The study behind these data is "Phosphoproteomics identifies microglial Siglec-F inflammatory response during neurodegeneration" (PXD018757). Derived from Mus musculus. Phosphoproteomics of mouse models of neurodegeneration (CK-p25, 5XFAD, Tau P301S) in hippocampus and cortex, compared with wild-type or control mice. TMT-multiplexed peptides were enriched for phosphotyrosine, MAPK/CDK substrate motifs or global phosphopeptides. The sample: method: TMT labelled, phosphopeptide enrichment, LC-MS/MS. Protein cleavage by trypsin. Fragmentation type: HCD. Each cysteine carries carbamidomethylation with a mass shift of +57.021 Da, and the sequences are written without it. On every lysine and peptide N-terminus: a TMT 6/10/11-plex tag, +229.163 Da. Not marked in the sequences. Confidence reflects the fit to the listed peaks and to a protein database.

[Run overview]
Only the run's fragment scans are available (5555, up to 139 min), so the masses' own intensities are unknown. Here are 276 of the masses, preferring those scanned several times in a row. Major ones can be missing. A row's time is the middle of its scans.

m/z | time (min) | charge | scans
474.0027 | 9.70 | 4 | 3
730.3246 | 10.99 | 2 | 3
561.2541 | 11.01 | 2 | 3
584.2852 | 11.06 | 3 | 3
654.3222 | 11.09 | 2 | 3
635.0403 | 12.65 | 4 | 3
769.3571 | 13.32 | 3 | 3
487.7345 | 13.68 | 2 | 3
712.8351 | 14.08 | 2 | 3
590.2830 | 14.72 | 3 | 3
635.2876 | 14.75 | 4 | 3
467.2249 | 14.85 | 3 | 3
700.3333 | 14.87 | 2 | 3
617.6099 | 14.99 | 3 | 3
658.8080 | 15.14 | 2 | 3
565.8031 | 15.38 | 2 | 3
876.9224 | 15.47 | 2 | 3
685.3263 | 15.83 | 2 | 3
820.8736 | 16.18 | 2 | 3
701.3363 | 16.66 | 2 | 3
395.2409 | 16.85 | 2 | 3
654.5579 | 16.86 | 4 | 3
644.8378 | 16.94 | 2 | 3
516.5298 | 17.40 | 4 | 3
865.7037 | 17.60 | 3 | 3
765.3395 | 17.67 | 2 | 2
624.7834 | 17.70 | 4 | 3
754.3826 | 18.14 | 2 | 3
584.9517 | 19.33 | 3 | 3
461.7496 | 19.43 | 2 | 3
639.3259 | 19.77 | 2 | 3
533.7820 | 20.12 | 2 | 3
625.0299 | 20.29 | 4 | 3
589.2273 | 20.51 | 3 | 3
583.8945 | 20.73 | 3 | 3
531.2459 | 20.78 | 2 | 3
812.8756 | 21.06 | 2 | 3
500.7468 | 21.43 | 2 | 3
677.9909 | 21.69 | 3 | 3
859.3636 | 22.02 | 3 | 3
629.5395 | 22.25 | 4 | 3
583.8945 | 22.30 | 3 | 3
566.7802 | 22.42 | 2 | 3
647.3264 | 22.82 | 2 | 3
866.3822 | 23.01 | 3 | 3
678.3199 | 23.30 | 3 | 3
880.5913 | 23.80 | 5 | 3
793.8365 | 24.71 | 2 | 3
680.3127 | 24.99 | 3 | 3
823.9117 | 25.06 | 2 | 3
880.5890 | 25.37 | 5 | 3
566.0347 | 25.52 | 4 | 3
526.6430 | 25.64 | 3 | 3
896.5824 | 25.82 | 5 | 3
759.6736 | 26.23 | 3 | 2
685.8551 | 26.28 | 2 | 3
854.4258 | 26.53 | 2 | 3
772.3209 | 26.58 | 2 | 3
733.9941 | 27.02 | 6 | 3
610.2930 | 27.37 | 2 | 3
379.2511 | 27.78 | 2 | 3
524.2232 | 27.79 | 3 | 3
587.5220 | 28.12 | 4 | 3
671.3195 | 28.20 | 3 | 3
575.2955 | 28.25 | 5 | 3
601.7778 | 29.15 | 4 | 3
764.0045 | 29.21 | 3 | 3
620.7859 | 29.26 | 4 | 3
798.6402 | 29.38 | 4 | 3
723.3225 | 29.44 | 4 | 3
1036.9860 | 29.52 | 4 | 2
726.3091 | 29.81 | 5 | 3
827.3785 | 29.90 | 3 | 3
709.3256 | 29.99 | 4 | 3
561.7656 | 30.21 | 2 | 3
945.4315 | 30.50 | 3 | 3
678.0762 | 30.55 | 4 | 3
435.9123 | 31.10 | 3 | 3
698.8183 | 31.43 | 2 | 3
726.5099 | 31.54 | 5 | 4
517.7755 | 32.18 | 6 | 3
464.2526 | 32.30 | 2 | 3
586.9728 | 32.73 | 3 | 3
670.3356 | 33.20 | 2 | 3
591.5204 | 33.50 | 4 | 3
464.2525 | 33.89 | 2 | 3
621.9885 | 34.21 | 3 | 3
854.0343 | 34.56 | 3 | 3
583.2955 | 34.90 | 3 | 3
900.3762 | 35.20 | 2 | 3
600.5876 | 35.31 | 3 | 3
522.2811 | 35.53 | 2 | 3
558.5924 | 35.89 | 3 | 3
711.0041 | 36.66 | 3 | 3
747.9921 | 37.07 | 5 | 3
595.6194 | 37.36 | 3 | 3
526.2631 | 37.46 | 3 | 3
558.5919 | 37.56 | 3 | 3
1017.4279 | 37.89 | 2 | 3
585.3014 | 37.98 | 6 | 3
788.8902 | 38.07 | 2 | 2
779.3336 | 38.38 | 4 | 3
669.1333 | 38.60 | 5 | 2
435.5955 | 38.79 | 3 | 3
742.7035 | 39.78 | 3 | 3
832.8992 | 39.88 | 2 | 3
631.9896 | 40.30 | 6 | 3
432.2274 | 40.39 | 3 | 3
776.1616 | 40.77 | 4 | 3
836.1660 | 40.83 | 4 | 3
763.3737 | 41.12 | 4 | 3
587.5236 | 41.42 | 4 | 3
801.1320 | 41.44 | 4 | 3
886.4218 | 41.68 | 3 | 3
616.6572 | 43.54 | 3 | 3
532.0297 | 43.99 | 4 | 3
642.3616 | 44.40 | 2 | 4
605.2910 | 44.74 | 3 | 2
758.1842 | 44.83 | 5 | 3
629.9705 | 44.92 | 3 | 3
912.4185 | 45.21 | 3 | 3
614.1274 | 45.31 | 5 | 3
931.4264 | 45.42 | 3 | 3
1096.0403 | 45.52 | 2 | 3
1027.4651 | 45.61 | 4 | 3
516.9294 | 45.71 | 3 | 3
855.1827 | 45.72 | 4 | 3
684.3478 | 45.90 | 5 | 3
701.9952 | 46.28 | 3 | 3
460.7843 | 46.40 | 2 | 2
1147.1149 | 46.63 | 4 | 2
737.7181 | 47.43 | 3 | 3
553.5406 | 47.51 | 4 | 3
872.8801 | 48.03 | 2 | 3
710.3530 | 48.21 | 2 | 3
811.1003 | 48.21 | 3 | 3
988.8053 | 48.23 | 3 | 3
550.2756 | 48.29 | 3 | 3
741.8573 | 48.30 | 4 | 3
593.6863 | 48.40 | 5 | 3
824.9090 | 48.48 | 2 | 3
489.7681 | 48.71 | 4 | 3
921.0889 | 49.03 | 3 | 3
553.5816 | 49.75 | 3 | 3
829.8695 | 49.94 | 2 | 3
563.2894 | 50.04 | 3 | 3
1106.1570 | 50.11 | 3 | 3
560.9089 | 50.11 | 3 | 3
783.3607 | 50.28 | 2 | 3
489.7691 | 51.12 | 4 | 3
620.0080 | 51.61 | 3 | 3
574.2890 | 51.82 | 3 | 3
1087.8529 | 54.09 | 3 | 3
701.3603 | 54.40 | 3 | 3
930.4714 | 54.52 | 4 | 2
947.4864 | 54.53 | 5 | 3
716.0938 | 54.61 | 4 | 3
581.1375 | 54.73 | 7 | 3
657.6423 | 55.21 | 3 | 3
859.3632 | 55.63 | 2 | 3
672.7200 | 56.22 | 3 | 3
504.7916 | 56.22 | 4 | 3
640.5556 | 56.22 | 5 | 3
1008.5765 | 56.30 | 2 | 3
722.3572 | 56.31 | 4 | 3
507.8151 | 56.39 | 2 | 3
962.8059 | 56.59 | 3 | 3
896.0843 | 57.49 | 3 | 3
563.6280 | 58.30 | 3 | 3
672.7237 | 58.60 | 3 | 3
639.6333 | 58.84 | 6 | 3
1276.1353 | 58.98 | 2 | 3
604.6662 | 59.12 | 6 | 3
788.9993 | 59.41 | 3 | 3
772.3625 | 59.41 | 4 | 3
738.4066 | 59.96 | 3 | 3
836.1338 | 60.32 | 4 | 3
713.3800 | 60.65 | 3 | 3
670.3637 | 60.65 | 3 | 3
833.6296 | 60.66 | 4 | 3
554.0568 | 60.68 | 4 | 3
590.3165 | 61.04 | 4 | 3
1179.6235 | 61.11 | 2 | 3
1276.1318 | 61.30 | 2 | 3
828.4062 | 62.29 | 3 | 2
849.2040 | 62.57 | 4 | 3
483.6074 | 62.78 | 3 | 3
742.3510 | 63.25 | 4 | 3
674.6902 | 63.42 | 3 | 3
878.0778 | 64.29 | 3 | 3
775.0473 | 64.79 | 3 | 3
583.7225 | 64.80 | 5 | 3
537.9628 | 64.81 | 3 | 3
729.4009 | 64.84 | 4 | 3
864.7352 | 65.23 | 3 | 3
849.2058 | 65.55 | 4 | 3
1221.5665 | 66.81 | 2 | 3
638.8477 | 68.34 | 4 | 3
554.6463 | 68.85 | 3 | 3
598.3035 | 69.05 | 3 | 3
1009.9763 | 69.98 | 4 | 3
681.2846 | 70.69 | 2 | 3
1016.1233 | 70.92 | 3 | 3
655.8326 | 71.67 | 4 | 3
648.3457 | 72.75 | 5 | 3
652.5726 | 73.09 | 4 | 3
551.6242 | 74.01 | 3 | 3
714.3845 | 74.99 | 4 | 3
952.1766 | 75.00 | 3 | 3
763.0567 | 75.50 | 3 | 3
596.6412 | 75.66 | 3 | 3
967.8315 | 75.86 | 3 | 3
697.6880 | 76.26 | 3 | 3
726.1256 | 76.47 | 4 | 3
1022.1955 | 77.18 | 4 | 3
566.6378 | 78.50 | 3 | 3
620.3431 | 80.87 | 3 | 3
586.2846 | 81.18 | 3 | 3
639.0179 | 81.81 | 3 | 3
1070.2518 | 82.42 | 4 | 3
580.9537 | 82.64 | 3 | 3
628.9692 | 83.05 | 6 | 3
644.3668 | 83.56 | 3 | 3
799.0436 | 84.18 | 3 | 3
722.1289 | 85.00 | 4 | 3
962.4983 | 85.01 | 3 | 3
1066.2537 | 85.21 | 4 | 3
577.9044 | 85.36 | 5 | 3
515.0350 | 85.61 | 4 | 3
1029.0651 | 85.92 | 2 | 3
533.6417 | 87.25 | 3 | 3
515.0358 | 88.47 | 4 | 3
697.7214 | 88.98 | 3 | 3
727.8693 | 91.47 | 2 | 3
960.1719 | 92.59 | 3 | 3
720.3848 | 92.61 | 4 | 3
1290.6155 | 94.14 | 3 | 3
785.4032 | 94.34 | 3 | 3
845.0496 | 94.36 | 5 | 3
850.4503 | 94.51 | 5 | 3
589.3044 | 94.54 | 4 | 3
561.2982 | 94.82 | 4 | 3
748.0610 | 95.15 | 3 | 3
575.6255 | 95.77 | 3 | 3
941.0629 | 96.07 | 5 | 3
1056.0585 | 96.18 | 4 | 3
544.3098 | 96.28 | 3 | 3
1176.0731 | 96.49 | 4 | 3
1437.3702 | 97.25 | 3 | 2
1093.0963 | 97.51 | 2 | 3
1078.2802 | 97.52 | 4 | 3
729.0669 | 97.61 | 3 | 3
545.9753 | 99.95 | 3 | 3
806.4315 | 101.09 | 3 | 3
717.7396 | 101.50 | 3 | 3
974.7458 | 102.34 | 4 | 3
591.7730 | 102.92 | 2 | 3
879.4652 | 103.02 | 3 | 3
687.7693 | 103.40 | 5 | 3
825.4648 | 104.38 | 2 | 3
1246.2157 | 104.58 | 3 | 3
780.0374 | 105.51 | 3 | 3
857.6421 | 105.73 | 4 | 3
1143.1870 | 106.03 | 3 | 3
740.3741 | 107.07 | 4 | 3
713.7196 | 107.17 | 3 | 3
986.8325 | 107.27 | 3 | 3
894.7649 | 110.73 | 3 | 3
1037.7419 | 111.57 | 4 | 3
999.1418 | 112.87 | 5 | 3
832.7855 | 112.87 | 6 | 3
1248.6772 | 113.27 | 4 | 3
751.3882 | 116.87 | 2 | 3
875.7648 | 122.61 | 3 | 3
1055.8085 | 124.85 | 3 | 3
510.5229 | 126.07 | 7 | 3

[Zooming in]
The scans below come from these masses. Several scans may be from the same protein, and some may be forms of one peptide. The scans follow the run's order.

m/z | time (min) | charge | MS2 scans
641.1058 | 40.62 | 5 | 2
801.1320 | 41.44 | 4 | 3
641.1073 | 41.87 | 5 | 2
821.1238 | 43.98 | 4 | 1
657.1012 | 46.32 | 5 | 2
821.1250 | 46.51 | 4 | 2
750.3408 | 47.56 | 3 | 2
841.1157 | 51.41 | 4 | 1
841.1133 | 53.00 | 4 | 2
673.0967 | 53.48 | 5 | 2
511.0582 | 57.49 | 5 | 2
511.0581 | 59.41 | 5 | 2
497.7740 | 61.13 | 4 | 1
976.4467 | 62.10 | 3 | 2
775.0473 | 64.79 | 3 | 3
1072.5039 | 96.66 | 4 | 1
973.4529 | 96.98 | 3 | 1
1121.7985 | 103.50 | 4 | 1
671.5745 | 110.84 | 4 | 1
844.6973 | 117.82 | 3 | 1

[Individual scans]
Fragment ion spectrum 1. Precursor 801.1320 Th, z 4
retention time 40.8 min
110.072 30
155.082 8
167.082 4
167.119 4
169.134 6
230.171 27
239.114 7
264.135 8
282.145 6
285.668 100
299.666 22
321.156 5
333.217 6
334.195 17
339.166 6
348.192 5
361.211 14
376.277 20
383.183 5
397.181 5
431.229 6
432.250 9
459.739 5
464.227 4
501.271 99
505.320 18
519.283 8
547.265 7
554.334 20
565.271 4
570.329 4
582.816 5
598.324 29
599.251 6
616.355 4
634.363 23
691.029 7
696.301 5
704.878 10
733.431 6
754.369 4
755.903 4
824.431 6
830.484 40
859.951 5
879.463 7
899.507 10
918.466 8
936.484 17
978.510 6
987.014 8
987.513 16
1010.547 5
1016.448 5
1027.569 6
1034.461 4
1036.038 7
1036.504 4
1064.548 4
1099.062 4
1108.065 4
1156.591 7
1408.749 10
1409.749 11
What each peak is: y1 +K = 376.277, y2 +E = 505.320, y3 +E = 634.363, y4 +V = 733.431, y5 +P = 830.484, b1 +M = 361.211, b2 +A = 432.250, b3 +S[Phospho] = 599.251, b4 +P = 696.301, b8 = 1034.461, y3-18 = 616.355, y6-98 = 899.507, y7-98 = 1027.569, y8-98^2+ = 582.816, y10-98 = 1408.749, y10-98^2+ = 704.878, y16-98^2+ = 987.014, b3-98 = 501.271, b4-98 = 598.324, b7-98 = 879.463, b8-98 = 936.484, b8-18 = 1016.448, a1 = 333.217, internal GP = 155.082, internal HT = 239.114, internal PPS-18 = 264.135, internal PPS = 282.145, internal PPSG = 339.166, internal PSAAH = 464.227, internal PSAAHT = 565.271, imm. H = 110.072, cleaved tag = 230.171, y16-98^2+ iso1 = 987.513, y10-98 iso1 = 1409.749
Sequence: MAS[Phospho]PPPSGPPSAAHTPFHQS[Phospho]PVEEK (very high)

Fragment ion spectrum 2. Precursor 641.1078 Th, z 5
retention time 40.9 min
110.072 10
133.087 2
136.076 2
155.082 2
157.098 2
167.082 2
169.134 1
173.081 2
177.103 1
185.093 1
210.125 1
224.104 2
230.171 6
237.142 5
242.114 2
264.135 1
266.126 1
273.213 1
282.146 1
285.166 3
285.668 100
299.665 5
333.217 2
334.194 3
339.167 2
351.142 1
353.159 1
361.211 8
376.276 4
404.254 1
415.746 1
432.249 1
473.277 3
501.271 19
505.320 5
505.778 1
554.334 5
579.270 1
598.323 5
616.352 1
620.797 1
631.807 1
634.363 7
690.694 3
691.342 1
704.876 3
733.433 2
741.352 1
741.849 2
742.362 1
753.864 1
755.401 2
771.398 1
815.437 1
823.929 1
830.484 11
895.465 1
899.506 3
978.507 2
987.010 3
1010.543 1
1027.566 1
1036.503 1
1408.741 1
The same neutral mass as scan 1, at another charge and at about the same time. The peaks in common include scan 1's b1, b2, y1, y2, y3, y4 and y5.
What each peak is: y1 +K = 376.276, y2 +E = 505.320, y3 +E = 634.363, y4 +V = 733.433, y5 +P = 830.484, y5^2+ = 415.746, y8^2+ +HQS[Phospho] = 631.807, y10^2+ +PF = 753.864, y18^3+ = 742.362, b1 +M = 361.211, b2 +A = 432.249, y3-18 = 616.352, y6-98 = 899.506, y7-98 = 1027.566, y10-98 = 1408.741, y10-98^2+ = 704.876, y11-98^2+ = 755.401, y12-98^2+ = 823.929, y16-98^2+ = 987.010, b3-98 = 501.271, b4-98 = 598.323, a1 = 333.217, a2 = 404.254, internal PSG-18 = 224.104, internal PSG = 242.114, internal PPS-18 = 264.135, internal PPS = 282.146, internal PPSG = 339.167, imm. H = 110.072, cleaved tag = 230.171
Sequence: MAS[Phospho]PPPSGPPSAAHTPFHQS[Phospho]PVEEK (very high)

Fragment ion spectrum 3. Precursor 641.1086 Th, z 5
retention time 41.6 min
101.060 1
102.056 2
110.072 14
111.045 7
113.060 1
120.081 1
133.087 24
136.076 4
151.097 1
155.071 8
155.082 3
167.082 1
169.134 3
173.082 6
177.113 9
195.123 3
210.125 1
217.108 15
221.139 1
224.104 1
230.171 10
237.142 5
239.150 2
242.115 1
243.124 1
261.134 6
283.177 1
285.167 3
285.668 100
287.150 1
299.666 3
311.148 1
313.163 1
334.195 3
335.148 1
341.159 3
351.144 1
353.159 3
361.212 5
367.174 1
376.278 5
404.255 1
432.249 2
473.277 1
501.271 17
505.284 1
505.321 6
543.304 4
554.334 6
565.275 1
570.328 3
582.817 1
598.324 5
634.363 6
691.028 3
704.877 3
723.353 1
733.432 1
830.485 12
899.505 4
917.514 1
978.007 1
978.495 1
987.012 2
The same precursor as scan 2. Shared peaks include that scan's b1, b2, y1, y2, y3, y4 and y5.
What each peak is: y1 +K = 376.278, y2 +E = 505.321, y3 +E = 634.363, y4 +V = 733.432, y5 +P = 830.485, y17^3+ = 723.353, b1 +M = 361.212, b2 +A = 432.249, y6-98 = 899.505, y8-98^2+ = 582.817, y10-98^2+ = 704.877, y16-98^2+ = 987.012, b3-98 = 501.271, b4-98 = 598.324, a2 = 404.255, internal PSG-18 = 224.104, internal PSG = 242.115, internal SAAH = 367.174, internal PSAAHT = 565.275, imm. E = 102.056, imm. H = 110.072, imm. F = 120.081, cleaved tag = 230.171
Sequence: MAS[Phospho]PPPSGPPSAAHTPFHQS[Phospho]PVEEK (high)

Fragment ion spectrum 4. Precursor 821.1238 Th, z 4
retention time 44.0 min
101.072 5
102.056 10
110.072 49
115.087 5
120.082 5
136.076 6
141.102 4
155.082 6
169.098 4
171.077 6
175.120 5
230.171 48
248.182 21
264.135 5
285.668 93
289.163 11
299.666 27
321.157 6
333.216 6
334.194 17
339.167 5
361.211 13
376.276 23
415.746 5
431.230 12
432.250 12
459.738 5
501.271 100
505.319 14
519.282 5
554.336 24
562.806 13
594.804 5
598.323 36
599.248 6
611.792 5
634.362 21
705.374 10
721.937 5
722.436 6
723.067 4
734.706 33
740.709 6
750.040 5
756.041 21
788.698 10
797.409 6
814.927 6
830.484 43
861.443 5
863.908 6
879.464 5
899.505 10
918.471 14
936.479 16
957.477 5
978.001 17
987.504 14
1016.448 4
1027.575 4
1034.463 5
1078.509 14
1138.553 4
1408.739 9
Compared with scan 3, the neutral mass is about 79.96 Da heavier. Recurring here: scan 3's b1, b2, y1, y2, y3 and y5.
What each peak is: y1 +K = 376.276, y2 +E = 505.319, y3 +E = 634.362, y5 +PV = 830.484, y5^2+ = 415.746, b1 +M = 361.211, b2 +A = 432.250, b3 +S[Phospho] = 599.248, b8 = 1034.463, y6-98 = 899.505, y10-98 = 1408.739, y12-98^2+ = 863.908, b3-98 = 501.271, b4-98 = 598.323, b7-98 = 879.464, b8-98 = 936.479, b8-18 = 1016.448, a1 = 333.216, internal GP = 155.082, internal PPSG = 339.167, imm. Q = 101.072, imm. E = 102.056, imm. H = 110.072, imm. F = 120.082, cleaved tag = 230.171
Sequence: MAS[Phospho]PPPSGPPSAAHT[Phospho]PFHQS[Phospho]PVEEK (high)

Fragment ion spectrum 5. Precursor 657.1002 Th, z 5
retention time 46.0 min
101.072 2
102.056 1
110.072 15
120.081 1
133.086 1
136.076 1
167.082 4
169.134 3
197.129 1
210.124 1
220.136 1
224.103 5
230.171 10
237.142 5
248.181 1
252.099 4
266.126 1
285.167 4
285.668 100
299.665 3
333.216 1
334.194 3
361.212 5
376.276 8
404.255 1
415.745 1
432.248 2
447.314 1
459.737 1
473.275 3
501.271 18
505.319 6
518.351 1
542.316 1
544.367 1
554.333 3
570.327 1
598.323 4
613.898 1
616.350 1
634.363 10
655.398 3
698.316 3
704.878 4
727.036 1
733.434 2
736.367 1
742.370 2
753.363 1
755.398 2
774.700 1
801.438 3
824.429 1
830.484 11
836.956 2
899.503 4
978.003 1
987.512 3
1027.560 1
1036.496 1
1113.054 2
What each peak is: y1 +K = 376.276, y2 +E = 505.319, y3 +E = 634.363, y4 +V = 733.434, y5 +P = 830.484, y5^2+ = 415.745, b1 +M = 361.212, b2 +A = 432.248, y3-18 = 616.350, y6-98 = 899.503, y7-98 = 1027.560, y10-98^2+ = 704.878, y11-98^2+ = 755.398, b3-98 = 501.271, b4-98 = 598.323, a1 = 333.216, a2 = 404.255, imm. Q = 101.072, imm. E = 102.056, imm. H = 110.072, imm. F = 120.081, cleaved tag = 230.171
Sequence: MAS[Phospho]PPPS[Phospho]GPPSAAHTPFHQS[Phospho]PVEEK (low); else MAS[Phospho]PPPSGPPS[Phospho]AAHTPFHQS[Phospho]PVEEK (very low); else MAS[Phospho]PPPSGPPSAAHT[Phospho]PFHQS[Phospho]PVEEK (very low)
Positional isomers that this scan does not fully resolve.

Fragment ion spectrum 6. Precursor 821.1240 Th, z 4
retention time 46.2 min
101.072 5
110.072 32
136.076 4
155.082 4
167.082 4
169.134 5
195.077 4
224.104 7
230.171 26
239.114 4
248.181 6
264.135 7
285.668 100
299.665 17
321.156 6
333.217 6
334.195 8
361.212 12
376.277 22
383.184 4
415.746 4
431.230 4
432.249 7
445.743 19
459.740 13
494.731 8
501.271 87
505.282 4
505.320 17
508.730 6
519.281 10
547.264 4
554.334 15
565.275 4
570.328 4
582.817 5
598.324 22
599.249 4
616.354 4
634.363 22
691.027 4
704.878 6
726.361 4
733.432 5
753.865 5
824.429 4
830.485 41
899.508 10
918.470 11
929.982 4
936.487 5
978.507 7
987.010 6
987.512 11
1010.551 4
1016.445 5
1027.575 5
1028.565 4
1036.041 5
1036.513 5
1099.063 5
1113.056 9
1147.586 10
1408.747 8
The same precursor as scan 4, but 2 min later. A modification may sit on another residue here, which would move the fragments between the two sites. The peaks in common include that scan's b1, b2, b3, y1, y2, y3, y5 and y5^2+.
What each peak is: y1 +K = 376.277, y2 +E = 505.320, y3 +E = 634.363, y4 +V = 733.432, y5 +P = 830.485, y5^2+ = 415.746, y10^2+ = 753.865, b1 +M = 361.212, b2 +A = 432.249, b3 +S[Phospho] = 599.249, y3-18 = 616.354, y6-98 = 899.508, y7-98 = 1027.575, y8-98^2+ = 582.817, y10-98 = 1408.747, y10-98^2+ = 704.878, y16-98^2+ = 987.010, b3-98 = 501.271, b4-98 = 598.324, b8-98 = 1016.445, a1 = 333.217, internal GP = 155.082, internal HT = 239.114, internal PSAAHT = 565.275, imm. Q = 101.072, imm. H = 110.072, cleaved tag = 230.171, y16-98^2+ iso1 = 987.512
Sequence: MAS[Phospho]PPPS[Phospho]GPPSAAHTPFHQS[Phospho]PVEEK (low); else MAS[Phospho]PPPSGPPSAAHT[Phospho]PFHQS[Phospho]PVEEK (very low); else MAS[Phospho]PPPSGPPS[Phospho]AAHTPFHQS[Phospho]PVEEK (very low)
Positional isomers that this scan does not fully resolve.

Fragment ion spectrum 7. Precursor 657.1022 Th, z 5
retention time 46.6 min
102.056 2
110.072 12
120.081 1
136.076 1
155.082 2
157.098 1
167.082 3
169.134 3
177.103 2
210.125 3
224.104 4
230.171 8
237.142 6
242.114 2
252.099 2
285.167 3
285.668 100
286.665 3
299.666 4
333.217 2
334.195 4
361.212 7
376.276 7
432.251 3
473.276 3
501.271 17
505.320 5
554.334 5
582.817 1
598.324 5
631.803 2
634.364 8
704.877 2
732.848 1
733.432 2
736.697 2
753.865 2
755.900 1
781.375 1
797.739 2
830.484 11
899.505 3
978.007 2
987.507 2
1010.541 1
Same neutral mass as scan 4, in a different charge state, but 3 min later. The peaks in common include scan 4's b1, b2, y1, y2, y3 and y5.
What each peak is: y1 +K = 376.276, y2 +E = 505.320, y3 +E = 634.364, y4 +V = 733.432, y5 +P = 830.484, y8^2+ +HQS[Phospho] = 631.803, y10^2+ +PF = 753.865, b1 +M = 361.212, b2 +A = 432.251, y6-98 = 899.505, y8-98^2+ = 582.817, y10-98^2+ = 704.877, b3-98 = 501.271, b4-98 = 598.324, a1 = 333.217, internal PSG-18 = 224.104, internal PSG = 242.114, imm. E = 102.056, imm. H = 110.072, imm. F = 120.081, cleaved tag = 230.171
Sequence: MAS[Phospho]PPPSGPPSAAHT[Phospho]PFHQS[Phospho]PVEEK (low); else MAS[Phospho]PPPS[Phospho]GPPSAAHTPFHQS[Phospho]PVEEK (very low); else MAS[Phospho]PPPSGPPS[Phospho]AAHTPFHQS[Phospho]PVEEK (very low)
Positional isomers that this scan does not fully resolve.

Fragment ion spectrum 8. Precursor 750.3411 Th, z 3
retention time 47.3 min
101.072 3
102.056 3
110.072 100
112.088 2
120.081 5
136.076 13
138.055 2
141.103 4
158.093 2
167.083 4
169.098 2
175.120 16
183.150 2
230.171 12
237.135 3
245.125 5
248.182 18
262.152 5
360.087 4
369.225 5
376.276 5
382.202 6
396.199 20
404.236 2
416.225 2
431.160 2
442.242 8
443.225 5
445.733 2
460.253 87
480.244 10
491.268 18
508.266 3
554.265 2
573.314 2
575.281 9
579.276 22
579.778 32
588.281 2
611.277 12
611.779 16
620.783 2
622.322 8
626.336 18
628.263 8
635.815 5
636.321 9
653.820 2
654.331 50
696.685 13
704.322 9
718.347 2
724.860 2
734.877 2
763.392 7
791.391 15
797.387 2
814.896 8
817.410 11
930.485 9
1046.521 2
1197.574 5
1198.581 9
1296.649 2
What each peak is: y1 +R = 175.120, y2 +S = 262.152, y4 +PT = 460.253, y5 +D = 575.281, y6 +E = 704.322, y7 +L = 817.410, y8 +L = 930.485, b2 +SS = 404.236, b3 +S = 491.268, b4 +Y = 654.331, b5 +H = 791.391, b5^2+ = 396.199, b6^2+ +V = 445.733, y1-17 = 158.093, y2-17 = 245.125, y4-18 = 442.242, y4-17 = 443.225, b4-18 = 636.321, b7-98^2+ = 480.244, b9-98^2+ = 611.277, a4 = 626.336, a5 = 763.392, internal HV = 237.135, imm. E = 102.056, imm. H = 110.072, imm. R-17 = 112.088, imm. Y = 136.076, cleaved tag = 230.171, b9-98^2+ iso1 = 611.779
Sequence: SSSYHVS[Phospho]M[Oxidation]DLLEDPTSR (very high)

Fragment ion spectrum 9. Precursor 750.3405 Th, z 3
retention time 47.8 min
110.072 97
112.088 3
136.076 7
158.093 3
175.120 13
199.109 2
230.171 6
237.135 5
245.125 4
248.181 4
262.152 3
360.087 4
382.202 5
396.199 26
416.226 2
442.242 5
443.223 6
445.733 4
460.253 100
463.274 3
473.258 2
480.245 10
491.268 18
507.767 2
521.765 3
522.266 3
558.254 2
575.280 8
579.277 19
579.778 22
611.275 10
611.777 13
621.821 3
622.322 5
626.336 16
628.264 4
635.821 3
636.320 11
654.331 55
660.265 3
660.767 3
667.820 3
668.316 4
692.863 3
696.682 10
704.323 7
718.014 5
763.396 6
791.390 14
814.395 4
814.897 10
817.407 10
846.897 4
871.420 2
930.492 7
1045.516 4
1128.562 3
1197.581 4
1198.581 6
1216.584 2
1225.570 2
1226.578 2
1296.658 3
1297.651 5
Same precursor as scan 8. The peaks in common include that scan's b6^2+, y1, y2, y4, y5, y6, y7 and y8.
What each peak is: y1 +R = 175.120, y2 +S = 262.152, y4 +PT = 460.253, y5 +D = 575.280, y6 +E = 704.323, y7 +L = 817.407, y8 +L = 930.492, y9 +D = 1045.516, b3 +SSS = 491.268, b4 +Y = 654.331, b5 +H = 791.390, b5^2+ = 396.199, b6^2+ +V = 445.733, b9^2+ +S[Phospho]M[Oxidation]D = 660.265, y1-17 = 158.093, y2-17 = 245.125, y4-18 = 442.242, y4-17 = 443.223, y5-17 = 558.254, y10-64 = 1128.562, b3-18 = 473.258, b4-18 = 636.320, b7-98^2+ = 480.245, b9-98^2+ = 611.275, b10-98^2+ = 667.820, a3 = 463.274, a4 = 626.336, a5 = 763.396, internal PT = 199.109, internal HV = 237.135, imm. H = 110.072, imm. R-17 = 112.088, imm. Y = 136.076, cleaved tag = 230.171, b9-98^2+ iso1 = 611.777, b9^2+ iso1 = 660.767, b10-98^2+ iso1 = 668.316
Sequence: SSSYHVS[Phospho]M[Oxidation]DLLEDPTSR (very high)

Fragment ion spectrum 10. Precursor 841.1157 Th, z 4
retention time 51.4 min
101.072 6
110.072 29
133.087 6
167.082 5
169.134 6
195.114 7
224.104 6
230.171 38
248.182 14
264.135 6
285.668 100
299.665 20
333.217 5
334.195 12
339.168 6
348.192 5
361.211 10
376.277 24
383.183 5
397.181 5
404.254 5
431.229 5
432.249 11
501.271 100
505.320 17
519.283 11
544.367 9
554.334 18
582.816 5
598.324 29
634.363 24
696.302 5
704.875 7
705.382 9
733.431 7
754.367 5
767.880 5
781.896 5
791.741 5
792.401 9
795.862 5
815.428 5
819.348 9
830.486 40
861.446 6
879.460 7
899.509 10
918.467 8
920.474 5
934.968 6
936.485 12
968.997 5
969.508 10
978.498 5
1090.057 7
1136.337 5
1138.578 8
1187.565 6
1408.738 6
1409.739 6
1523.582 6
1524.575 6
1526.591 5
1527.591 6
Compared with scan 4, this peptide measures about 79.97 Da heavier. Recurring here: scan 4's b1, b2, y1, y2, y3 and y5.
What each peak is: y1 +K = 376.277, y2 +E = 505.320, y3 +E = 634.363, y4 +V = 733.431, y5 +P = 830.486, b1 +M = 361.211, b2 +A = 432.249, b4 +S[Phospho]P = 696.302, y6-98 = 899.509, y8-98^2+ = 582.816, y10-98 = 1408.738, y10-98^2+ = 704.875, b3-98 = 501.271, b4-98 = 598.324, b7-98 = 879.460, b8-98 = 936.485, a1 = 333.217, a2 = 404.254, internal PP = 195.114, internal PPSG = 339.168, imm. Q = 101.072, imm. H = 110.072, cleaved tag = 230.171, y10-98^2+ iso1 = 705.382, y10-98 iso1 = 1409.739
Sequence: MAS[Phospho]PPPSGPPS[Phospho]AAHT[Phospho]PFHQS[Phospho]PVEEK (very high)

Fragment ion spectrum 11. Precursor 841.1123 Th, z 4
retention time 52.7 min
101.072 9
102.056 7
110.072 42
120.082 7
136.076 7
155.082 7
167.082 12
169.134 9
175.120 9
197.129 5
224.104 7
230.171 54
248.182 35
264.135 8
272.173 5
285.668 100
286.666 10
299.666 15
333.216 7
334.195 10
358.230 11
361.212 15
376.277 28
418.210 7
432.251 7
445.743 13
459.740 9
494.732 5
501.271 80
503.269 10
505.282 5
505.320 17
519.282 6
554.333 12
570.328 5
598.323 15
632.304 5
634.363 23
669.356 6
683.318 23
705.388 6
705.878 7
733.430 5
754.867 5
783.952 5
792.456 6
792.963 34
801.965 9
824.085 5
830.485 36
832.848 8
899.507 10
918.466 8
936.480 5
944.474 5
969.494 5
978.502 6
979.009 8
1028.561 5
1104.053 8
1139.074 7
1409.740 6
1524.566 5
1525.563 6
Same precursor as scan 10. Recurring here: that scan's b1, b2, y1, y2, y3, y4 and y5.
What each peak is: y1 +K = 376.277, y2 +E = 505.320, y3 +E = 634.363, y4 +V = 733.430, y5 +P = 830.485, b1 +M = 361.212, b2 +A = 432.251, y6-98 = 899.507, b3-98 = 501.271, b4-98 = 598.323, b8-98 = 936.480, a1 = 333.216, imm. Q = 101.072, imm. E = 102.056, imm. H = 110.072, imm. F = 120.082, cleaved tag = 230.171
Sequence: MAS[Phospho]PPPSGPPS[Phospho]AAHT[Phospho]PFHQS[Phospho]PVEEK (moderate); else MAS[Phospho]PPPS[Phospho]GPPSAAHT[Phospho]PFHQS[Phospho]PVEEK (very low)
Positional isomers that this scan does not fully resolve.

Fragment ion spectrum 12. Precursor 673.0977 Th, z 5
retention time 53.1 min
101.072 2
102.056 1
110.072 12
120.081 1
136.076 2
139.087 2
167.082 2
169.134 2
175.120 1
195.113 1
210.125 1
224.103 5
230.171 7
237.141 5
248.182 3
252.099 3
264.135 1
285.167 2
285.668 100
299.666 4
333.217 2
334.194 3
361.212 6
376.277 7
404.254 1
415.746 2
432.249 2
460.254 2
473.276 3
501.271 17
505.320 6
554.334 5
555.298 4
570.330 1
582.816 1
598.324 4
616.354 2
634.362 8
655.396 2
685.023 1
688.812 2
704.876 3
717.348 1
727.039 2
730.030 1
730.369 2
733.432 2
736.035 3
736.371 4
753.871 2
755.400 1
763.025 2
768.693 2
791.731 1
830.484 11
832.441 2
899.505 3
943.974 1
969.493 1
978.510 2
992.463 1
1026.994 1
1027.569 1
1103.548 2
The same neutral mass as scan 10, in a different charge state, but 2 min later. A modification may sit on another residue here, which would move the fragments between the two sites. Recurring here: scan 10's b1, b2, y1, y2, y3, y4 and y5.
What each peak is: y1 +K = 376.277, y2 +E = 505.320, y3 +E = 634.362, y4 +V = 733.432, y5 +P = 830.484, y5^2+ = 415.746, y10^2+ = 753.871, b1 +M = 361.212, b2 +A = 432.249, y3-18 = 616.354, y6-98 = 899.505, y7-98 = 1027.569, y8-98^2+ = 582.816, y10-98^2+ = 704.876, y11-98^2+ = 755.400, y16-98^2+ = 1026.994, b3-98 = 501.271, b4-98 = 598.324, a1 = 333.217, a2 = 404.254, imm. Q = 101.072, imm. E = 102.056, imm. H = 110.072, imm. F = 120.081, cleaved tag = 230.171
Sequence: MAS[Phospho]PPPS[Phospho]GPPS[Phospho]AAHTPFHQS[Phospho]PVEEK (moderate); else MAS[Phospho]PPPS[Phospho]GPPSAAHT[Phospho]PFHQS[Phospho]PVEEK (very low)
Positional isomers that this scan does not fully resolve.

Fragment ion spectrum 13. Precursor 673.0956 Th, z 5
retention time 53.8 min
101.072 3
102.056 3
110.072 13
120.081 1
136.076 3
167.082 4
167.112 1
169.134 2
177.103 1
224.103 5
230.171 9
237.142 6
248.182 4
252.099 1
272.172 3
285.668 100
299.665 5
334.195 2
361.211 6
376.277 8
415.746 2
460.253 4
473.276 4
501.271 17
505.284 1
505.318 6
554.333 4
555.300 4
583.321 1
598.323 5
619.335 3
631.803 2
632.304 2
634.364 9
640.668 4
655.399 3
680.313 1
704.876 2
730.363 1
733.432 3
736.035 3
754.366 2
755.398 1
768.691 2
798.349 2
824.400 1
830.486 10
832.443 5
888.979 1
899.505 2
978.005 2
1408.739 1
Same neutral mass as scan 10, at another charge, but 2 min later. A modification may sit on another residue here, which would move the fragments between the two sites. The peaks in common include that scan's b1, y1, y2, y3, y4 and y5.
What each peak is: y1 +K = 376.277, y2 +E = 505.318, y3 +E = 634.364, y4 +V = 733.432, y5 +P = 830.486, y5^2+ = 415.746, y8^2+ +HQS[Phospho] = 631.803, b1 +M = 361.211, y6-98 = 899.505, y10-98 = 1408.739, y10-98^2+ = 704.876, y11-98^2+ = 755.398, b3-98 = 501.271, b4-98 = 598.323, imm. Q = 101.072, imm. E = 102.056, imm. H = 110.072, imm. F = 120.081, cleaved tag = 230.171, y8^2+ iso1 = 632.304
Sequence: MAS[Phospho]PPPS[Phospho]GPPS[Phospho]AAHTPFHQS[Phospho]PVEEK (low); else MAS[Phospho]PPPS[Phospho]GPPSAAHT[Phospho]PFHQS[Phospho]PVEEK (very low); else MAS[Phospho]PPPSGPPS[Phospho]AAHT[Phospho]PFHQS[Phospho]PVEEK (very low)
Positional isomers that this scan does not fully resolve.

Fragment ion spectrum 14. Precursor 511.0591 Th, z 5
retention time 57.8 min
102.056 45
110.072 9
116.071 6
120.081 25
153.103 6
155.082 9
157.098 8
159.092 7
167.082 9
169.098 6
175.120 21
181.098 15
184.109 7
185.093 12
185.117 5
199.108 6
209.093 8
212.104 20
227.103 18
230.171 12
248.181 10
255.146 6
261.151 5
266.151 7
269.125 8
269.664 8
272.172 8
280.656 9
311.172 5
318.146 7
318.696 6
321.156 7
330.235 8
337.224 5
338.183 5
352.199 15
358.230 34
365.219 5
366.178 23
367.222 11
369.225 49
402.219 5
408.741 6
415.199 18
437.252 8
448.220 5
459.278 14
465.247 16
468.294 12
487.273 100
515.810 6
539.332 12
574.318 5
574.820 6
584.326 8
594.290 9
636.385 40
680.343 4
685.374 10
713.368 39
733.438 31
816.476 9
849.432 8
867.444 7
What each peak is: y1 +R = 175.120, y2 +P = 272.172, y3 +P = 369.225, y3^2+ = 185.117, y4 +V = 468.294, y5 +A = 539.332, y6 +P = 636.385, y6^2+ = 318.696, y7 +P = 733.438, y7^2+ = 367.222, b1 +Q = 358.230, b2 +E = 487.273, b3 +P = 584.326, b4 +E = 713.368, b6 +PG = 867.444, y2-17 = 255.146, y3-17 = 352.199, y8-98 = 816.476, y8-98^2+ = 408.741, y11-98^2+ = 574.318, b6-18 = 849.432, a1 = 330.235, a2 = 459.278, a4 = 685.374, internal PG = 155.082, internal PS-28 = 157.098, internal PS-18 = 167.082, internal PA = 169.098, internal PN-28 = 184.109, internal PS = 185.093, internal EP-28 = 199.108, internal EP-18 = 209.093, internal PN = 212.104, internal EP = 227.103, internal PPA = 266.151, internal GPN = 269.125, internal PNV = 311.172, internal PPAV = 365.219, internal PGPN = 366.178, internal PGPNV = 465.247, internal PGPNVE = 594.290, imm. E = 102.056, imm. F = 120.081, cleaved tag = 230.171, y11-98^2+ iso1 = 574.820
Sequence: QEPEPGPNVEPSFT[Phospho]PPAVPPR (very high)

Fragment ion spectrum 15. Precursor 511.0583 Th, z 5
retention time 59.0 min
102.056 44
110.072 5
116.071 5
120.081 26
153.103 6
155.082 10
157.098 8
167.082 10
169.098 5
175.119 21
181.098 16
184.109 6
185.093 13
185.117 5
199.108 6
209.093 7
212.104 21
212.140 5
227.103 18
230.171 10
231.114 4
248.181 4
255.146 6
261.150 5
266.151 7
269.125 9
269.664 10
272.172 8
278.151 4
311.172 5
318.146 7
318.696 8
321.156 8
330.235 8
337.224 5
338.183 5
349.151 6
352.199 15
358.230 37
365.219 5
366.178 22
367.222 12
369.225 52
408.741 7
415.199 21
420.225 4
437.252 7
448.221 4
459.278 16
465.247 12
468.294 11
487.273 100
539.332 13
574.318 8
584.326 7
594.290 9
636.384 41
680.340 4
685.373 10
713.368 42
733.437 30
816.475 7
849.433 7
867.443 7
Same precursor as scan 14. Shared peaks include that scan's y3, y3^2+, y4, y5, y6, y6^2+, y7 and y7^2+.
What each peak is: y1 +R = 175.119, y2 +P = 272.172, y3 +P = 369.225, y3^2+ = 185.117, y4 +V = 468.294, y5 +A = 539.332, y6 +P = 636.384, y6^2+ = 318.696, y7 +P = 733.437, y7^2+ = 367.222, b1 +Q = 358.230, b2 +E = 487.273, b3 +P = 584.326, b4 +E = 713.368, b6 +PG = 867.443, y2-17 = 255.146, y3-17 = 352.199, y8-98 = 816.475, y8-98^2+ = 408.741, y11-98^2+ = 574.318, b6-18 = 849.433, a1 = 330.235, a2 = 459.278, a4 = 685.373, internal PG = 155.082, internal PS-28 = 157.098, internal PS-18 = 167.082, internal PA = 169.098, internal PN-28 = 184.109, internal PS = 185.093, internal EP-28 = 199.108, internal EP-18 = 209.093, internal PN = 212.104, internal EP = 227.103, internal PPA = 266.151, internal GPN = 269.125, internal PNV = 311.172, internal PPAV = 365.219, internal PGPN = 366.178, internal PGPNV = 465.247, internal PGPNVE = 594.290, imm. E = 102.056, imm. F = 120.081, cleaved tag = 230.171
Sequence: QEPEPGPNVEPSFT[Phospho]PPAVPPR (very high)

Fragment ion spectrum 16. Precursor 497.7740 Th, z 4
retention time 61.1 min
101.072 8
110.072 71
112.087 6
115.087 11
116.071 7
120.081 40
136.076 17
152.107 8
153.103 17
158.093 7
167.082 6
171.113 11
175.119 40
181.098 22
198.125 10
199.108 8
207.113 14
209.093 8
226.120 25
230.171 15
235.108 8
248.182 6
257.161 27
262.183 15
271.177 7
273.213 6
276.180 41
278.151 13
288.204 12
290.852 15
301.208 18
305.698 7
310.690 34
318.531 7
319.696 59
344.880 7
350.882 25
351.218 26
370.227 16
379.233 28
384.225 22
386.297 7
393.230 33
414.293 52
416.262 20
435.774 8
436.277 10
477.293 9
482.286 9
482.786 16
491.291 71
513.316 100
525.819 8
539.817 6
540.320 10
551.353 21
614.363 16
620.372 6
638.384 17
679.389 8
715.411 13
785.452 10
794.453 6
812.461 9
What each peak is: y1 +R = 175.119, y2 +L = 288.204, y3 +Q = 416.262, y4 +P = 513.316, y4^2+ = 257.161, y5 +T = 614.363, y6 +T = 715.411, y7 +P = 812.461, b1 +A = 301.208, b2 +L = 414.293, b3 +H = 551.353, b3^2+ = 276.180, b4 +S = 638.384, b4^2+ = 319.696, b5 +F = 785.452, b5^2+ = 393.230, y1-17 = 158.093, y2-17 = 271.177, y7-18 = 794.453, b4-18 = 620.372, b4-18^2+ = 310.690, b5-18^2+ = 384.225, b7-98^2+ = 491.291, b8-98^2+ = 539.817, a1 = 273.213, a2 = 386.297, internal PT-28 = 171.113, internal PT-18 = 181.098, internal PQ-28 = 198.125, internal PT = 199.108, internal SF-28 = 207.113, internal PQ = 226.120, internal SF = 235.108, imm. Q = 101.072, imm. H = 110.072, imm. R-17 = 112.087, imm. F = 120.081, cleaved tag = 230.171
Sequence: ALHSFIT[Phospho]PPTTPQLR (very high)

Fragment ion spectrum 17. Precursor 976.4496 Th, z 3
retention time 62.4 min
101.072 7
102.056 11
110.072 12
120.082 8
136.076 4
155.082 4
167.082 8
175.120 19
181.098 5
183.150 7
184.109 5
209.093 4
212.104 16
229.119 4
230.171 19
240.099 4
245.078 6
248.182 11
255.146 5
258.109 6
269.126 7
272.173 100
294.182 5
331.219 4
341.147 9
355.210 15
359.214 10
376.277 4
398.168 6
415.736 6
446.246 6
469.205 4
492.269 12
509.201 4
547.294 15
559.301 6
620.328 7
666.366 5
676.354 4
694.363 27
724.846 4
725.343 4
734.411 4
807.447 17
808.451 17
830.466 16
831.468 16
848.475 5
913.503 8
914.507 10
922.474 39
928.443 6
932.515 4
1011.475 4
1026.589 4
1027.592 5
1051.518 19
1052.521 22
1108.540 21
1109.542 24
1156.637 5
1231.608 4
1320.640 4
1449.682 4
What each peak is: y1 +R = 175.120, y2 +P = 272.173, y7 = 928.443, b1 +E = 359.214, b2 +S = 446.246, b3 +T = 547.294, b4 +F = 694.363, b5 +L = 807.447, b6 +D = 922.474, b7 +E = 1051.518, b8 +G = 1108.540, y2-17 = 255.146, y3-98 = 355.210, y4-98 = 492.269, y5-98 = 620.328, y7-98 = 830.466, y7-98^2+ = 415.736, y8-98 = 1011.475, b4-18 = 676.354, a1 = 331.219, a4 = 666.366, internal GP = 155.082, internal PN-28 = 184.109, internal PN = 212.104, internal LD = 229.119, internal EQ-18 = 240.099, internal DE = 245.078, internal EQ = 258.109, internal GPN = 269.126, internal PNE = 341.147, internal EGPN = 398.168, internal PNEQ = 469.205, imm. Q = 101.072, imm. E = 102.056, imm. H = 110.072, imm. F = 120.082, cleaved tag = 230.171, b5 iso1 = 808.451, y7-98 iso1 = 831.468, b7 iso1 = 1052.521, b8 iso1 = 1109.542
Sequence: ESTFLDEGPNEQEIT[Phospho]PLQHT[Phospho]PR (very high)

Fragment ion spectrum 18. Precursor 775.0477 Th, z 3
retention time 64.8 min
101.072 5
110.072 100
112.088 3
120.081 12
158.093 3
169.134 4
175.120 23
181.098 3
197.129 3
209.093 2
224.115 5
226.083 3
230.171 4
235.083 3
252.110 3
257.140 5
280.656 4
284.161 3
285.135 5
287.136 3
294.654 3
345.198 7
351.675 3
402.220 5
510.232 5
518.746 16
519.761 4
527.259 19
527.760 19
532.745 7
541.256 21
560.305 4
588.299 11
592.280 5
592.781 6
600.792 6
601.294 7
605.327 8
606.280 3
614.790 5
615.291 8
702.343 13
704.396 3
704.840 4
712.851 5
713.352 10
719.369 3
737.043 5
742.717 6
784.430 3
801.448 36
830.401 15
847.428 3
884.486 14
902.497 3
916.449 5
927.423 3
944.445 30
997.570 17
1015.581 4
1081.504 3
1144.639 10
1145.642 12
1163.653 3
What each peak is: y1 +R = 175.120, y5 = 605.327, y6 +V = 704.396, y7 +P = 801.448, b1 +D = 345.198, b2 +G = 402.220, b3 +W = 588.299, b4 +N = 702.343, b5 +Q = 830.401, b6 +N = 944.445, b7 +H = 1081.504, b7^2+ = 541.256, b8^2+ +F = 614.790, y1-17 = 158.093, y2-17 = 287.136, y5-17^2+ = 294.654, y8-98 = 884.486, y9-98 = 997.570, y10-98 = 1144.639, b6-17 = 927.423, b7-17^2+ = 532.745, b8-17^2+ = 606.280, b10-98^2+ = 712.851, a3 = 560.305, a6 = 916.449, internal PV-28 = 169.134, internal PV = 197.129, internal NH-28 = 224.115, internal NH = 252.110, internal HF-28 = 257.140, internal PVS = 284.161, internal HF = 285.135, imm. Q = 101.072, imm. H = 110.072, imm. R-17 = 112.088, imm. F = 120.081, cleaved tag = 230.171, b8^2+ iso1 = 615.291, y10-98 iso1 = 1145.642
Sequence: DGWNQNHFIT[Phospho]PVSTLER (very high)

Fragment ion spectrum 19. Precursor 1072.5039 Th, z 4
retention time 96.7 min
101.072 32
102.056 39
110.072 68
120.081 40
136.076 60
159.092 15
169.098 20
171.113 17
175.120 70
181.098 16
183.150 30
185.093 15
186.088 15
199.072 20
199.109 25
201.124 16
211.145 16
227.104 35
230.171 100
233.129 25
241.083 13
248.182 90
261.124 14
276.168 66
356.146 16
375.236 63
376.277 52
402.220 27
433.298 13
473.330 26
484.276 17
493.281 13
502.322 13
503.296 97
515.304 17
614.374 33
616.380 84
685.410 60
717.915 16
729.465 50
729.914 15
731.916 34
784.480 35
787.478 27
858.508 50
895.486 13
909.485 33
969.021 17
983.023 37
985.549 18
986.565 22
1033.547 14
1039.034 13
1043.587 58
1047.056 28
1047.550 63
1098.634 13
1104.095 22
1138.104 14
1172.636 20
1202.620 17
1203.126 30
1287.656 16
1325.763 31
What each peak is: y1 +R = 175.120, y2 +T = 276.168, y3 +V = 375.236, y4 +Q = 503.296, y5 +L = 616.380, y6 +L = 729.465, y7 +E = 858.508, y8 +Q = 986.565, y9 +G = 1043.587, y10 +E = 1172.636, y11 +D = 1287.656, b2 +GD = 402.220, b3 +I = 515.304, b4 +V = 614.374, b5 +A = 685.410, b6 +V = 784.480, b8 +NS = 985.549, b9 +L = 1098.634, b11 +LN = 1325.763, b12^2+ +H = 731.916, b15^2+ +PEE = 909.485, b16^2+ +F = 983.023, b17^2+ +Q = 1047.056, b19-98^2+ = 1138.104, b20-98^2+ = 1202.620, internal VA = 171.113, internal GQ = 186.088, internal PE-28 = 199.109, internal SL = 201.124, internal PE = 227.104, internal PEE = 356.146, internal QELL = 484.276, imm. Q = 101.072, imm. E = 102.056, imm. H = 110.072, imm. F = 120.081, cleaved tag = 230.171, b17^2+ iso1 = 1047.550, b20-98^2+ iso1 = 1203.126
Sequence: GDIVAVNSLLNHPEEFQLS[Phospho]ESES[Phospho]DDEGQELLQVTR (low); else GDIVAVNSLLNHPEEFQLS[Phospho]ES[Phospho]ESDDEGQELLQVTR (very low); else GDIVAVNSLLNHPEEFQLSES[Phospho]ES[Phospho]DDEGQELLQVTR (very low)
Positional isomers that this scan does not fully resolve.

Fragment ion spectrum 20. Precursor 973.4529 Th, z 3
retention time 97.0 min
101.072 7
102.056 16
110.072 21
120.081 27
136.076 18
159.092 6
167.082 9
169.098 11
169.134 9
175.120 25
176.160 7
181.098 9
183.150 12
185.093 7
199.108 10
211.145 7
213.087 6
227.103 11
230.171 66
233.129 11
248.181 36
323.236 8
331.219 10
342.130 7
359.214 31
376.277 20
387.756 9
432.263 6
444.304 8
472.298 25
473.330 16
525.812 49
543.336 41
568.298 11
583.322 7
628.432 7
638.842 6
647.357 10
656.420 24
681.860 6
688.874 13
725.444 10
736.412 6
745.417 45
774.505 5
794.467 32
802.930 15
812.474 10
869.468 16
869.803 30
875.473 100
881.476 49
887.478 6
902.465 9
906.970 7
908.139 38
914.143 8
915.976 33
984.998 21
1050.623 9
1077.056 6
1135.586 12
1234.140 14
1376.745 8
What each peak is: y1 +R = 175.120, y3^2+ +LK = 323.236, y4 +E = 774.505, y4^2+ = 387.756, y6 +FE = 1050.623, y6^2+ = 525.812, y7^2+ +D = 583.322, y8^2+ +Q = 647.357, b1 +E = 359.214, b2 +L = 472.298, b3 +A = 543.336, b4 +L = 656.420, y3-17 = 628.432, y8-17^2+ = 638.842, y9-98 = 1376.745, y9-98^2+ = 688.874, y10-98^2+ = 745.417, y11-98^2+ = 802.930, y13-98^2+ = 915.976, b5-98 = 725.444, a1 = 331.219, a2 = 444.304, internal PED = 342.130, imm. Q = 101.072, imm. E = 102.056, imm. F = 120.081, cleaved tag = 230.171
Sequence: ELALS[Phospho]S[Phospho]PEDLT[Phospho]QDFEELKR (high)

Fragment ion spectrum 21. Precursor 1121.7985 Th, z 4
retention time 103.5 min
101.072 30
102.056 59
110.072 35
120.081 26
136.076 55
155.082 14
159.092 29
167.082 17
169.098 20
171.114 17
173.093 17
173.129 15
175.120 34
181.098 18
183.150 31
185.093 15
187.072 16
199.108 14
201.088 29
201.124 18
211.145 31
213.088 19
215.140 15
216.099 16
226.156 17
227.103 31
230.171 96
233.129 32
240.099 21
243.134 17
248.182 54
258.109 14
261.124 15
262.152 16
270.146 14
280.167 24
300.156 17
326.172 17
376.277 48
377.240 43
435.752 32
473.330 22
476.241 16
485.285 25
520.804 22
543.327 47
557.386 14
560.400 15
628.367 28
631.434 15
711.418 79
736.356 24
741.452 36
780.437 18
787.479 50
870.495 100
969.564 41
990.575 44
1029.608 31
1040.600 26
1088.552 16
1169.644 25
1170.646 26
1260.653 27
What each peak is: y1 +R = 175.120, y2 +S = 262.152, y5 +PLA = 543.327, y7 +PA = 711.418, y10 +PLS[Phospho] = 1088.552, b1 +F = 377.240, b4 +PPG = 628.367, b5 +L = 741.452, b6 +E = 870.495, b7 +V = 969.564, b8 +A = 1040.600, b9 +E = 1169.644, y8-98 = 780.437, y10-98 = 990.575, internal GLE = 300.156, imm. Q = 101.072, imm. E = 102.056, imm. H = 110.072, imm. F = 120.081, imm. W = 159.092, cleaved tag = 230.171, b9 iso1 = 1170.646
Sequence: FPPGLEVAEQSSGELGPGNEPAAHSLWDLT[Phospho]PLS[Phospho]PAPLASR (low); else FPPGLEVAEQS[Phospho]SGELGPGNEPAAHSLWDLTPLS[Phospho]PAPLASR (very low); else FPPGLEVAEQSS[Phospho]GELGPGNEPAAHSLWDLTPLS[Phospho]PAPLASR (very low); else FPPGLEVAEQSSGELGPGNEPAAHS[Phospho]LWDLTPLS[Phospho]PAPLASR (very low)
Positional isomers that this scan does not fully resolve.

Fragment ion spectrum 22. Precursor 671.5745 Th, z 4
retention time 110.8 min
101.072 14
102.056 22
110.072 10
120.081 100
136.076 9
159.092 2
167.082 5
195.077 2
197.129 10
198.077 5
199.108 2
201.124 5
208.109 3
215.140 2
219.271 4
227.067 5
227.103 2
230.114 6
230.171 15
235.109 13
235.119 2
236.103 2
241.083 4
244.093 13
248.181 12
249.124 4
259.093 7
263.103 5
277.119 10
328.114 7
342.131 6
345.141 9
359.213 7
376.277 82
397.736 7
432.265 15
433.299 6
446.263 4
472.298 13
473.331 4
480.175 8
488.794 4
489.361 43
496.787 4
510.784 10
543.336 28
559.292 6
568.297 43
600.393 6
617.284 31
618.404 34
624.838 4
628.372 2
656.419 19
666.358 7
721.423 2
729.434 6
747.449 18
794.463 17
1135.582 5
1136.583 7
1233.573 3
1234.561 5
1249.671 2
What each peak is: y1 +K = 376.277, y2 +L = 489.361, y3 +E = 618.404, y4 +E = 747.449, b1 +E = 359.213, b2 +L = 472.298, b3 +A = 543.336, b4 +L = 656.419, y3-18 = 600.393, y4-18 = 729.434, b9-98 = 1233.573, internal LT-18 = 197.129, internal PE-28 = 199.108, internal LT = 215.140, internal PE = 227.103, internal TQ = 230.114, internal DF-28 = 235.109, internal EE-18 = 241.083, internal QD = 244.093, internal FE-28 = 249.124, internal EE = 259.093, internal DF = 263.103, internal FE = 277.119, internal PED = 342.131, internal TQD = 345.141, imm. Q = 101.072, imm. E = 102.056, imm. F = 120.081, cleaved tag = 230.171
Sequence: ELALS[Phospho]S[Phospho]PEDLTQDFEELK with an M+1 precursor (high)

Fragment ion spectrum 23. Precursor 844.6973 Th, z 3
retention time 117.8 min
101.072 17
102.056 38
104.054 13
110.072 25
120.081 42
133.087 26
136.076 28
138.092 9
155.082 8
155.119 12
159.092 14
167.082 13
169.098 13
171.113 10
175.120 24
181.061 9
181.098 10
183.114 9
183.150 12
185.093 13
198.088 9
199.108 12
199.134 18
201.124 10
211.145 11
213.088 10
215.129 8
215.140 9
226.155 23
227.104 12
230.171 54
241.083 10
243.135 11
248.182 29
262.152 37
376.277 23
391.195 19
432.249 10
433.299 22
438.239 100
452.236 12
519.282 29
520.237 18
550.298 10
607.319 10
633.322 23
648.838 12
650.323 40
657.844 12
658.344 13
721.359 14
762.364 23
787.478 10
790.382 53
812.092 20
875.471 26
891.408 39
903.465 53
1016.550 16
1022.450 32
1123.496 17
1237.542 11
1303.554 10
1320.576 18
What each peak is: y1 +R = 175.120, y2 +S = 262.152, y3 +E = 391.195, y4 +E = 520.237, y5 +L = 633.322, y6 +E = 762.364, y7 +E = 891.408, y8 +M = 1022.450, y9 +T = 1123.496, y10 +N = 1237.542, b2 +AM = 432.249, b3 +S = 519.282, b4 +M = 650.323, b5 +A = 721.359, y11-98 = 1320.576, b6-98 = 790.382, b7-98 = 903.465, b8-98 = 1016.550, imm. E = 102.056, imm. M = 104.054, cleaved tag = 230.171
Sequence: AMSMAS[Phospho]ILT[Phospho]NTMEELEESR (very high)

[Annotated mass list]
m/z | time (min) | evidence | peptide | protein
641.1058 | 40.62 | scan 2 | MAS[Phospho]PPPSGPPSAAHTPFHQS[Phospho]PVEEK | Map1a
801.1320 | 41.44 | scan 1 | MAS[Phospho]PPPSGPPSAAHTPFHQS[Phospho]PVEEK | Map1a
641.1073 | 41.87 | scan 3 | MAS[Phospho]PPPSGPPSAAHTPFHQS[Phospho]PVEEK | Map1a
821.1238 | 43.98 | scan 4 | MAS[Phospho]PPPSGPPSAAHT[Phospho]PFHQS[Phospho]PVEEK | Map1a
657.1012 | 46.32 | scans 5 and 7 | MAS[Phospho]PPPSGPPSAAHT[Phospho]PFHQS[Phospho]PVEEK (site uncertain) | Map1a
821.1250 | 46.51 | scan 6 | MAS[Phospho]PPPS[Phospho]GPPSAAHTPFHQS[Phospho]PVEEK (site uncertain) | Map1a
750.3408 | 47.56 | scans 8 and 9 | SSSYHVS[Phospho]M[Oxidation]DLLEDPTSR | Scn2a
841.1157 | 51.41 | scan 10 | MAS[Phospho]PPPSGPPS[Phospho]AAHT[Phospho]PFHQS[Phospho]PVEEK | Map1a
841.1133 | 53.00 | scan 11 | MAS[Phospho]PPPSGPPS[Phospho]AAHT[Phospho]PFHQS[Phospho]PVEEK (uncertain) | Map1a, if the peptide is right
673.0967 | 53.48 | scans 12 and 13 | MAS[Phospho]PPPS[Phospho]GPPS[Phospho]AAHTPFHQS[Phospho]PVEEK (site uncertain) | Map1a
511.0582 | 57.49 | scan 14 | QEPEPGPNVEPSFT[Phospho]PPAVPPR | Map1a
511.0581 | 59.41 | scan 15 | QEPEPGPNVEPSFT[Phospho]PPAVPPR | Map1a
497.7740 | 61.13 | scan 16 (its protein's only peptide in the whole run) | ALHSFIT[Phospho]PPTTPQLR | Ksr1 (rests on one peptide)
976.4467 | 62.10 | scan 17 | ESTFLDEGPNEQEIT[Phospho]PLQHT[Phospho]PR | Map1a
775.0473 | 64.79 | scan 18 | DGWNQNHFIT[Phospho]PVSTLER | Pkp4
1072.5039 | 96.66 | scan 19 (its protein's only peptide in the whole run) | GDIVAVNSLLNHPEEFQLS[Phospho]ESES[Phospho]DDEGQELLQVTR (site uncertain) | UPF0415 protein C7orf25 homolog (Q91WD4) (rests on one peptide)
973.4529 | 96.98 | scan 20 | ELALS[Phospho]S[Phospho]PEDLT[Phospho]QDFEELKR | Map1a
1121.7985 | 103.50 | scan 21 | FPPGLEVAEQSSGELGPGNEPAAHSLWDLT[Phospho]PLS[Phospho]PAPLASR (site uncertain) | Map1a
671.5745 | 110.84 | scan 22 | ELALS[Phospho]S[Phospho]PEDLTQDFEELK with an M+1 precursor | Map1a
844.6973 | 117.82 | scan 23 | AMSMAS[Phospho]ILT[Phospho]NTMEELEESR | Scn2a

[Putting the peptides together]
- Scans 1, 2, 3, 4, 5, 6, 7, 10, 12, 13, 14, 15, 17, 20, 21 and 22: 6 peptides of Microtubule-associated protein 1A (Map1a, Q9QYR6). These scans cover residues 522-540, 989-1013, 1698-1719, 2018-2038 and 2249-2288 of its 2776 residues. Scan 11 may belong here too.
- Scans 8, 9 and 23: 2 peptides of Sodium channel protein type 2 subunit alpha (Scn2a, B1AWN6). These scans cover residues 686-702 and 705-723 of its 2006 residues.